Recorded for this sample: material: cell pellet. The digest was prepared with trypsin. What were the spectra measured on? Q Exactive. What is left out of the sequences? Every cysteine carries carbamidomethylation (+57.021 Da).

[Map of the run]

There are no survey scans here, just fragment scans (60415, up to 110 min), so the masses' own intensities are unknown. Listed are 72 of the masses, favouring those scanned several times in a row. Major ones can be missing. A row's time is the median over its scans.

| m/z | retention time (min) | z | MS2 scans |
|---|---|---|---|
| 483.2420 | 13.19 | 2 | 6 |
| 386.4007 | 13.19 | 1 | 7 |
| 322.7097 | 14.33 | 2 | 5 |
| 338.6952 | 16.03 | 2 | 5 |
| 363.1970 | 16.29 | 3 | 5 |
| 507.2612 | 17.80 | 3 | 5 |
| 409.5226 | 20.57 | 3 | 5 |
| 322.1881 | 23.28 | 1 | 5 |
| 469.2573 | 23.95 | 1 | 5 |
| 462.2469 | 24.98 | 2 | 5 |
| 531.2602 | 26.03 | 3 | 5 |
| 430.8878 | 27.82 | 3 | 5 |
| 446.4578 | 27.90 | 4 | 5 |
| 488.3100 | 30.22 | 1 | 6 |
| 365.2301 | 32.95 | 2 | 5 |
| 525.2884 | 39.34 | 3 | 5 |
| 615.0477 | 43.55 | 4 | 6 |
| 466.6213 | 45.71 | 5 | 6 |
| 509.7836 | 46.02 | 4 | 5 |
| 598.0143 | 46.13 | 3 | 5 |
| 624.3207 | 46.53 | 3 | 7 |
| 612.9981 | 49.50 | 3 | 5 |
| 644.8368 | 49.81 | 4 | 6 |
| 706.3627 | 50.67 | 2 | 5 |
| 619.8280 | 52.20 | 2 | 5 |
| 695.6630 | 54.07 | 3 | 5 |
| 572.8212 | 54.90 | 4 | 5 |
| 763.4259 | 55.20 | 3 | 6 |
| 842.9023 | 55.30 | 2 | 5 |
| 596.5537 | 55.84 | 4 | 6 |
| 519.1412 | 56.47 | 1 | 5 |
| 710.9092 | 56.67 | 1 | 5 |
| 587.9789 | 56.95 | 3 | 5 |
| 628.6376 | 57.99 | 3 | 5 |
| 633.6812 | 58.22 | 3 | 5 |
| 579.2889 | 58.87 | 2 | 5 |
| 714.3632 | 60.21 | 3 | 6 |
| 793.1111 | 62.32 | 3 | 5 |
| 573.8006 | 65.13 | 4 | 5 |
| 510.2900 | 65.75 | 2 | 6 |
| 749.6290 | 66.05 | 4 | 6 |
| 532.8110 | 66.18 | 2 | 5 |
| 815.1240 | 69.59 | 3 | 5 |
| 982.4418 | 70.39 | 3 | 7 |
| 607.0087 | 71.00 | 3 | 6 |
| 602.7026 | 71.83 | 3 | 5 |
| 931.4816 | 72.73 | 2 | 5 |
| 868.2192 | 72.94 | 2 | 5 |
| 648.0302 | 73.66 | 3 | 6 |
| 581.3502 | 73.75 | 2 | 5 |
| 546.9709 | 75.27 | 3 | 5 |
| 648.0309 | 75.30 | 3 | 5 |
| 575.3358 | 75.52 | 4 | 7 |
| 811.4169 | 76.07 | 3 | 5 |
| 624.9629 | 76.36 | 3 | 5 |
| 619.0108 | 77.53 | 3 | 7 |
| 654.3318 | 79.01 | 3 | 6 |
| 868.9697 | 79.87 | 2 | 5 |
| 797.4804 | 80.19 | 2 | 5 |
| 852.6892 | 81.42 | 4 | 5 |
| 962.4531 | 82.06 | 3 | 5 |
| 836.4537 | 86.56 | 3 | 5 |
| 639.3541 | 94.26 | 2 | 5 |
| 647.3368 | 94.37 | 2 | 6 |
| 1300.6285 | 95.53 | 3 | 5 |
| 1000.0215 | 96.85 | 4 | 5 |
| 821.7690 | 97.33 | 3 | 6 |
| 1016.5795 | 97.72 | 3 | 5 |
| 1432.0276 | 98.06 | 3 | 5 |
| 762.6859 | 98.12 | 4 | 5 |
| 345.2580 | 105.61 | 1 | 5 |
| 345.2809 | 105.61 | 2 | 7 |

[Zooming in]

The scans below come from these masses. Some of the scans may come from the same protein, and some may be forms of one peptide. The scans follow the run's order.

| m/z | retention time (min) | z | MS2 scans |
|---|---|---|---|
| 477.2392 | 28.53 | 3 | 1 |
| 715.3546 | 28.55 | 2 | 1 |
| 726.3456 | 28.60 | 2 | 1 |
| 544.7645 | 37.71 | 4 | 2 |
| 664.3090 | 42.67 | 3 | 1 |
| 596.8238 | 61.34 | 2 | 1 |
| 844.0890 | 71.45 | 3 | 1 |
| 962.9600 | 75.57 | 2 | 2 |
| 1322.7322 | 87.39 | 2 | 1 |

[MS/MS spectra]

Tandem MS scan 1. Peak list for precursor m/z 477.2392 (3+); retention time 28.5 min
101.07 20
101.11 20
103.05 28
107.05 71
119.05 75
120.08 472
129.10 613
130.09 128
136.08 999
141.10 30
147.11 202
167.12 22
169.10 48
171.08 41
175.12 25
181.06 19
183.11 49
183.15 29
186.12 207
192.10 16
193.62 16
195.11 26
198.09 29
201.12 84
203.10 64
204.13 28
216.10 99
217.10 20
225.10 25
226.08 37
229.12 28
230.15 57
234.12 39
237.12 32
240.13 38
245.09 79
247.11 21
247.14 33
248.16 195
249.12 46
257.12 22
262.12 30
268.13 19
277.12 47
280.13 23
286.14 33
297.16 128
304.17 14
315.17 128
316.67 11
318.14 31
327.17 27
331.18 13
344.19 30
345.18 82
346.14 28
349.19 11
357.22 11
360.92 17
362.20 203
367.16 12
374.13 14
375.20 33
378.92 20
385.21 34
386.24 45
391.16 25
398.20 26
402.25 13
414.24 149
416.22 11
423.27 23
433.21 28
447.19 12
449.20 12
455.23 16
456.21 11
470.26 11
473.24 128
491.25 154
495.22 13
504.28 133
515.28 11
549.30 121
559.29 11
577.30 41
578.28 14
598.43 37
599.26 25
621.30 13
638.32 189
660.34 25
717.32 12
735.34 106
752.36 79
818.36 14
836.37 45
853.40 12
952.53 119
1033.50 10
Explained peaks: 136.08 = imm(Y); 129.10 = y_1-H2O; 120.08 = imm(F); 186.12 = b_2; 362.20 = y_3; 147.11 = y_1; 248.16 = y_2; 638.32 = y_5; 491.25 = y_4; 414.24 = b_4; 297.16 = b_3-H2O; 130.09 = y_1-NH3; 473.24 = y_4-H2O; 315.17 = b_3; 549.30 = a_5; 735.34 = y_6-NH3; 216.10 = internal TN; 201.12 = internal EV-CO; 345.18 = y_3-NH3; 752.36 = y_6; 230.15 = y_2-H2O; 169.10 = b_2-NH3; 277.12 = internal FE; 249.12 = internal FE-CO; 386.24 = a_4; 836.37 = y_7-NH3; 577.30 = b_5; 234.12 = internal NF-CO; 237.12 = y_4-H2O++; 344.19 = y_3-H2O; 262.12 = internal NF; 198.09 = internal TN-H2O; 229.12 = internal EV; 660.34 = b_6-H2O; 391.16 = internal NFE; 101.11 = imm(K); 559.29 = b_5-H2O; 357.22 = internal KEV
ID: GKEVYTNFENTK [almost certain]
Protein: 2-hydroxyacyl-CoA dehydratase subunit D (fldB, A0A0B7GS50, Treponema phagedenis)

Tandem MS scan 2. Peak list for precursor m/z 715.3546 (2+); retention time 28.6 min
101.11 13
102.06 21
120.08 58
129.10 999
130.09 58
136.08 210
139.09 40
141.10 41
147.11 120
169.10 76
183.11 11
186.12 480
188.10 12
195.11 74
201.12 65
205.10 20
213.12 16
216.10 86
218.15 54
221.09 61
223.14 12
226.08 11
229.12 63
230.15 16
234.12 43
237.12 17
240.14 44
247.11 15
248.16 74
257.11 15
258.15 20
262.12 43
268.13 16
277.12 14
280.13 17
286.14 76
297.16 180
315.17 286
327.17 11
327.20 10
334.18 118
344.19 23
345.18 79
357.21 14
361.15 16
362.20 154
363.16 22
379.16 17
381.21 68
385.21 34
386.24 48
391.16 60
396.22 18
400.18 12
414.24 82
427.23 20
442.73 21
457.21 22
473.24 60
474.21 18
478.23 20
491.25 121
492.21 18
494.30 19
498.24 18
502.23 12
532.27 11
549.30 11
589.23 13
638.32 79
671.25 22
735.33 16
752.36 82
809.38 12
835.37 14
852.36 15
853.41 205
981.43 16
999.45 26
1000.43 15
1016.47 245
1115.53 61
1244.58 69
Same neutral mass as scan 1, at another charge and at about the same time. Recurring here: scan 1's b_3, b_4, y_1, y_2, y_3, y_4, y_5 and y_6.
Explained peaks: 129.10 = y_1-H2O; 186.12 = b_2; 315.17 = b_3; 1016.47 = y_8; 136.08 = imm(Y); 853.41 = y_7; 297.16 = b_3-H2O; 362.20 = y_3; 491.25 = y_4; 147.11 = y_1; 216.10 = internal TN; 752.36 = y_6; 414.24 = b_4; 345.18 = y_3-NH3; 638.32 = y_5; 169.10 = b_2-NH3; 248.16 = y_2; 1244.58 = y_10; 201.12 = internal EV-CO; 229.12 = internal EV; 1115.53 = y_9; 391.16 = internal NFE; 473.24 = y_4-H2O; 120.08 = imm(F); 130.09 = y_1-NH3; 386.24 = a_4; 240.14 = internal KE-H2O; 234.12 = internal NF-CO; 262.12 = internal NF; 999.45 = y_8-NH3; 344.19 = y_3-H2O; 102.06 = imm(E); 258.15 = internal KE; 478.23 = internal VYTN; 396.22 = b_4-H2O; 492.21 = internal TNFE; 379.16 = internal YTN; 361.15 = internal YTN-H2O; 230.15 = y_2-H2O; 735.33 = y_6-NH3; 277.12 = internal FE; 357.21 = internal KEV; 101.11 = imm(K); 188.10 = internal TN-CO
ID: GKEVYTNFENTK [almost certain]
Protein: 2-hydroxyacyl-CoA dehydratase subunit D (fldB, A0A0B7GS50, Treponema phagedenis)

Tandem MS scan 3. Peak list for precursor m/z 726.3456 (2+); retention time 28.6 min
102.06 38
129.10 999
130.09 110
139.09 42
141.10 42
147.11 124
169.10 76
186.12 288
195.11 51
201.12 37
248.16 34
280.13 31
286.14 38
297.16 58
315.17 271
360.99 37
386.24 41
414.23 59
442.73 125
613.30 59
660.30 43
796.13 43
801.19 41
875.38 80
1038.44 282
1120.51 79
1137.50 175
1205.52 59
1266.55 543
Against scan 1, this peptide measures about 21.98 Da heavier. Recurring here: scan 1's b_2, b_3, b_4, y_1 and y_2. Shifted by that mass: that scan's y_5 to 660.30.
Explained peaks: 129.10 = y_1-H2O; 1266.55 = y_10; 186.12 = b_2; 1038.44 = y_8; 315.17 = b_3; 1137.50 = y_9; 147.11 = y_1; 130.09 = y_1-NH3; 875.38 = y_7; 169.10 = b_2-NH3; 414.23 = b_4; 297.16 = b_3-H2O; 660.30 = y_5; 102.06 = imm(E); 248.16 = y_2
ID: GKEVYTNFENTK with a sodium ion in place of a proton (+21.982 Da); the site is not settled [highly likely]
Protein: 2-hydroxyacyl-CoA dehydratase subunit D (fldB, A0A0B7GS50, Treponema phagedenis)

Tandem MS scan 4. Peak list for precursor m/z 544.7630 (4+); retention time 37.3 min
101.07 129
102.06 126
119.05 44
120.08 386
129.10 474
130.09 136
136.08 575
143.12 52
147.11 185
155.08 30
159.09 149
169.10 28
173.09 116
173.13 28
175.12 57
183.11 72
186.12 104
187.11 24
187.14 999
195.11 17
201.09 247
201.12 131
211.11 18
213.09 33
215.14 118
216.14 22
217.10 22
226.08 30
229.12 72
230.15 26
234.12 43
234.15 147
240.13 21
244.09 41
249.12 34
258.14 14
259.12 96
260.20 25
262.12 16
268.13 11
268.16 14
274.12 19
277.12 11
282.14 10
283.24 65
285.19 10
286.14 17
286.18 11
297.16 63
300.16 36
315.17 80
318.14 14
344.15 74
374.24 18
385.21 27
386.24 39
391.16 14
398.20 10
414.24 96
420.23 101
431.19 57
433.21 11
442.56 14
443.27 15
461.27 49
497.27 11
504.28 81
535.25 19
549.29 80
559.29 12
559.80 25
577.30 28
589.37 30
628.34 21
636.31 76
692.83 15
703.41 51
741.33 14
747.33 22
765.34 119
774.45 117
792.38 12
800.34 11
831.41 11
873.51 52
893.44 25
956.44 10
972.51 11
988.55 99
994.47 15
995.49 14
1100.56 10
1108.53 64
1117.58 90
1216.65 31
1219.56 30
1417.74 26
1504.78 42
Relative to scan 1, this peptide measures about 746.33 Da heavier. Shared peaks include that scan's b_2, b_3, b_4, b_5 and y_1. Shifted by that mass: scan 1's y_3 to 1108.53 (y_9 here).
Explained peaks: 136.08 = imm(Y); 129.10 = y_1-H2O; 120.08 = imm(F); 147.11 = y_1; 159.09 = imm(W); 234.15 = y_2; 130.09 = y_1-NH3; 102.06 = imm(E); 765.34 = y_6; 186.12 = b_2; 420.23 = y_3; 259.12 = y_4-H2O++; 414.24 = b_4; 315.17 = b_3; 636.31 = y_5; 1108.53 = y_9; 297.16 = b_3-H2O; 386.24 = a_4; 1219.56 = y_10-H2O; 169.10 = b_2-NH3; 577.30 = b_5; 893.44 = y_7; 216.14 = y_2-H2O; 747.33 = y_6-H2O; 535.25 = y_4; 692.83 = y_11++; 741.33 = y_12-NH3++; 391.16 = internal NFE; 559.29 = b_5-H2O; 792.38 = b_7; 268.13 = y_4++
ID: GKEVYTNFENTKETDWSK [almost certain]
Protein: 2-hydroxyacyl-CoA dehydratase subunit D (fldB, A0A0B7GS50, Treponema phagedenis)
Likely co-fragmented peptide: TIAEVEDVANKSNIK, charge 3, m/z 544.29; its peaks: 215.14 = b_2; 260.20 = y_2; 286.18 = b_3; 374.24 = y_3; 461.27 = y_4; 589.37 = y_5; 703.41 = y_6; 774.45 = y_7; 873.51 = y_8; 1216.65 = y_11

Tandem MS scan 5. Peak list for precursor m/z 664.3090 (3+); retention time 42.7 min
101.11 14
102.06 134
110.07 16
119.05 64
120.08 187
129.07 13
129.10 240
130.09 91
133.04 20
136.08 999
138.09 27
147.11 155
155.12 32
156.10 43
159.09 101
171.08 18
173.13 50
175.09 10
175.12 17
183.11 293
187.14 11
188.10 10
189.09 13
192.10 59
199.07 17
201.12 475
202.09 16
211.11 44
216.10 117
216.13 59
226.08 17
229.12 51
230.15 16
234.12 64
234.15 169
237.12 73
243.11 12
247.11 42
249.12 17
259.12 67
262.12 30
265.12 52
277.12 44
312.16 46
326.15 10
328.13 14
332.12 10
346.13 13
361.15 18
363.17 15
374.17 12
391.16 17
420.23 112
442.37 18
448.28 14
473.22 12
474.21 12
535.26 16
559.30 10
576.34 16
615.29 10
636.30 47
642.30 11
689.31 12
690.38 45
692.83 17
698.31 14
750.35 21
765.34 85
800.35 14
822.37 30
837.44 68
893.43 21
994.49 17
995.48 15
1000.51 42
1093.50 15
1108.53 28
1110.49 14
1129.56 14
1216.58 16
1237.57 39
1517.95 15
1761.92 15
Relative to scan 4, the neutral mass is about 185.12 Da lighter. Recurring here: that scan's y_2, y_3, y_4, y_5, y_6, y_7, y_9 and y_11++. Shifted by that mass: that scan's b_4 to 229.12 (b_2 here).
Explained peaks: 136.08 = imm(Y); 201.12 = a_2; 129.10 = y_1-H2O; 120.08 = imm(F); 234.15 = y_2; 147.11 = y_1; 102.06 = a_1; 216.10 = internal TN; 420.23 = y_3; 159.09 = imm(W); 130.09 = y_1-NH3; 765.34 = y_6; 237.12 = internal YT-CO; 259.12 = y_4-H2O++; 234.12 = internal NF-CO; 216.13 = y_2-H2O; 265.12 = internal YT; 229.12 = b_2; 636.30 = y_5; 277.12 = internal FE; 211.11 = b_2-H2O; 247.11 = internal YT-H2O; 1237.57 = y_10; 262.12 = internal NF; 1108.53 = y_9; 893.43 = y_7; 994.49 = y_8; 692.83 = y_11++; 249.12 = internal FE-CO; 230.15 = internal TK; 535.26 = y_4; 363.17 = internal TNF; 101.11 = imm(K); 374.17 = b_3-H2O; 188.10 = internal TN-CO
ID: EVYTNFENTKETDWSK [almost certain]
Protein: 2-hydroxyacyl-CoA dehydratase subunit D (fldB, A0A0B7GS50, Treponema phagedenis)

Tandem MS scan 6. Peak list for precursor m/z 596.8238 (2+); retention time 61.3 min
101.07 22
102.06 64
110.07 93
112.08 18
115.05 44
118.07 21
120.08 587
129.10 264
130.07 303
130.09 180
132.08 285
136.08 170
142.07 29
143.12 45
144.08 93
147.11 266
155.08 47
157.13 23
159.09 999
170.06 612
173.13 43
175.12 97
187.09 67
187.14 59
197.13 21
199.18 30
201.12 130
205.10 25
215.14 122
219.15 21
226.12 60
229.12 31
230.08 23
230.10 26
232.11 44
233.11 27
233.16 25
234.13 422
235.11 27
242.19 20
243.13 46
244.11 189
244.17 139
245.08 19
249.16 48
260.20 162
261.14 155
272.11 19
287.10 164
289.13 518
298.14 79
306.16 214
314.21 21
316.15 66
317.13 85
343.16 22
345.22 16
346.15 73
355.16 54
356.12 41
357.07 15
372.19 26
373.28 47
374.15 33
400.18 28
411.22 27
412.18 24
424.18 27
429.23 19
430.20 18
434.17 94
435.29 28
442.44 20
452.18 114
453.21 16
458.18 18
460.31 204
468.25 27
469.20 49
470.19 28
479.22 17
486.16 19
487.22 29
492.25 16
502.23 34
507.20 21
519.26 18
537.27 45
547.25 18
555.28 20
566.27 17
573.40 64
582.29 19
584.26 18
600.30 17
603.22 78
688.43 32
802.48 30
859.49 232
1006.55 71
Explained peaks: 159.09 = imm(W); 120.08 = imm(F); 147.11 = y_1; 129.10 = y_1-H2O; 859.49 = y_8; 306.16 = a_2; 460.31 = y_4; 130.09 = y_1-NH3; 287.10 = internal GND; 260.20 = y_2; 434.17 = internal FGND; 298.14 = internal DIS-H2O; 603.22 = b_5-NH3; 1006.55 = y_9; 316.15 = internal DIS; 573.40 = y_5; 373.28 = y_3; 688.43 = y_6; 487.22 = b_4-H2O; 400.18 = internal GNDI; 343.16 = internal NDI; 314.21 = internal ISI; 242.19 = y_2-H2O; 429.23 = internal DISI; 430.20 = internal NDIS
ID: WFGNDISIIK [almost certain]
Protein: ABC transporter, substrate-binding protein, family 3 (FUT82_08310, A0A0B7H159, Treponema phagedenis)

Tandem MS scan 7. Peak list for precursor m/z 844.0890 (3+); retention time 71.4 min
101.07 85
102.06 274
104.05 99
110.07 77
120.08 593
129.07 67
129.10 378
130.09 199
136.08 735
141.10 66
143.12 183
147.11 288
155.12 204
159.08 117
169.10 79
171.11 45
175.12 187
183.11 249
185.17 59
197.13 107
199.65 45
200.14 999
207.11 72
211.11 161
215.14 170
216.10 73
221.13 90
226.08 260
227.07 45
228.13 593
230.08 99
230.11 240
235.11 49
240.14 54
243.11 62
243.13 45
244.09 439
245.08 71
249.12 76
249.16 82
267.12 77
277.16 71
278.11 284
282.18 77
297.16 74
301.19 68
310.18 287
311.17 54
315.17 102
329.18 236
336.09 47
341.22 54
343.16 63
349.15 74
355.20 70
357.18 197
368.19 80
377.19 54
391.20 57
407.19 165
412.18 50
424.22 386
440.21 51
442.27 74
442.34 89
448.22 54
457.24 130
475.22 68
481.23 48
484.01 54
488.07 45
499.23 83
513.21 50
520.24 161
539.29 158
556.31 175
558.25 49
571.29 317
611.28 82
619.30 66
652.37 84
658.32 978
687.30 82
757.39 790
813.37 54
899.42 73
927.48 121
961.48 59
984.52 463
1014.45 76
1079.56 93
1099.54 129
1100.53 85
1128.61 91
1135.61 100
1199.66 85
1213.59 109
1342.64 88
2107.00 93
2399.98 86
Explained peaks: no ion series assigned
ID: no confident match

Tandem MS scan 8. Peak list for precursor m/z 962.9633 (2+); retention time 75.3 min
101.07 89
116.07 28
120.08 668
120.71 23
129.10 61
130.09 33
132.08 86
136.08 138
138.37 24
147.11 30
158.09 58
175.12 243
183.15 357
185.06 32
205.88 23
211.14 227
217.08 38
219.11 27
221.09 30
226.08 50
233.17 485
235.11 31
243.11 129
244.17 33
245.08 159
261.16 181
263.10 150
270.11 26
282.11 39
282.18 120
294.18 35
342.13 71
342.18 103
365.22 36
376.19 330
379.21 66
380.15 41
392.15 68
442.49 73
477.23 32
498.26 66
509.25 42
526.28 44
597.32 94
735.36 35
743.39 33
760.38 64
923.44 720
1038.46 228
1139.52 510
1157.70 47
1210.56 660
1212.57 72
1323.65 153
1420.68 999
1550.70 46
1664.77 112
Explained peaks: 1420.68 = y_12; 923.44 = y_7; 120.08 = imm(F); 1210.56 = y_10; 1139.52 = y_9; 233.17 = a_2; 183.15 = internal PL-CO; 376.19 = b_3; 175.12 = y_1; 1038.46 = y_8; 211.14 = internal PL; 261.16 = b_2; 245.08 = internal DE; 1323.65 = y_11; 263.10 = internal FD; 136.08 = imm(Y); 282.18 = internal PLA; 1664.77 = y_14; 597.32 = y_5; 342.13 = internal DEP; 392.15 = internal FDE; 498.26 = internal PLATD; 379.21 = y_3; 760.38 = y_6; 158.09 = y_1-NH3; 526.28 = y_4; 509.25 = y_4-NH3; 380.15 = internal TDY; 217.08 = internal TD; 235.11 = internal YA; 219.11 = internal AF
ID: IFDEPLATDYYAFGFR [almost certain]
Protein: ABC transporter, substrate-binding protein, family 3 (FUT82_08310, A0A0B7H159, Treponema phagedenis)

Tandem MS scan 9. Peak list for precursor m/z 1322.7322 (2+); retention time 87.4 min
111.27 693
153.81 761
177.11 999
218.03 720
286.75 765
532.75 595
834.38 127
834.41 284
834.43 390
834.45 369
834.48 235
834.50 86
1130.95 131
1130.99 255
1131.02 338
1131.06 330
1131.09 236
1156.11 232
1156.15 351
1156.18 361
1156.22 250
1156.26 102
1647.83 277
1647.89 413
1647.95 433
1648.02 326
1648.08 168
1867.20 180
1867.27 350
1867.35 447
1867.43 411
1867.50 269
Explained peaks: no ion series assigned
ID: no peptide assigned

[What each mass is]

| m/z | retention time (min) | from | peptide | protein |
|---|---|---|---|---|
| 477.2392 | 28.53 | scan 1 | GKEVYTNFENTK | fldB |
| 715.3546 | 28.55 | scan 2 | GKEVYTNFENTK | fldB |
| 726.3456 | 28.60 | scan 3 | GKEVYTNFENTK + a sodium ion in place of a proton (+21.982 Da) (site open) | fldB |
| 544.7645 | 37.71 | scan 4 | GKEVYTNFENTKETDWSK | fldB |
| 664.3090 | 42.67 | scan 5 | EVYTNFENTKETDWSK | fldB |
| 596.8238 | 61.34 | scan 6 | WFGNDISIIK | ABC transporter, substrate-binding protein, family 3 (A0A0B7H159) |
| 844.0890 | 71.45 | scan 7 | no label | - |
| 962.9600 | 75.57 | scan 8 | IFDEPLATDYYAFGFR | ABC transporter, substrate-binding protein, family 3 (A0A0B7H159) |
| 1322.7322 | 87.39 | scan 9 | no label | - |

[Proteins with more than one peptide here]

- Scans 1, 2, 3, 4 and 5: 3 peptides of 2-hydroxyacyl-CoA dehydratase subunit D (fldB, A0A0B7GS50, Treponema phagedenis). These scans cover residues 419-436 of its 440 residues.
- Scans 6 and 8: 2 peptides of ABC transporter, substrate-binding protein, family 3 (FUT82_08310, A0A0B7H159, Treponema phagedenis). These scans cover residues 217-232 and 262-271 of its 273 residues.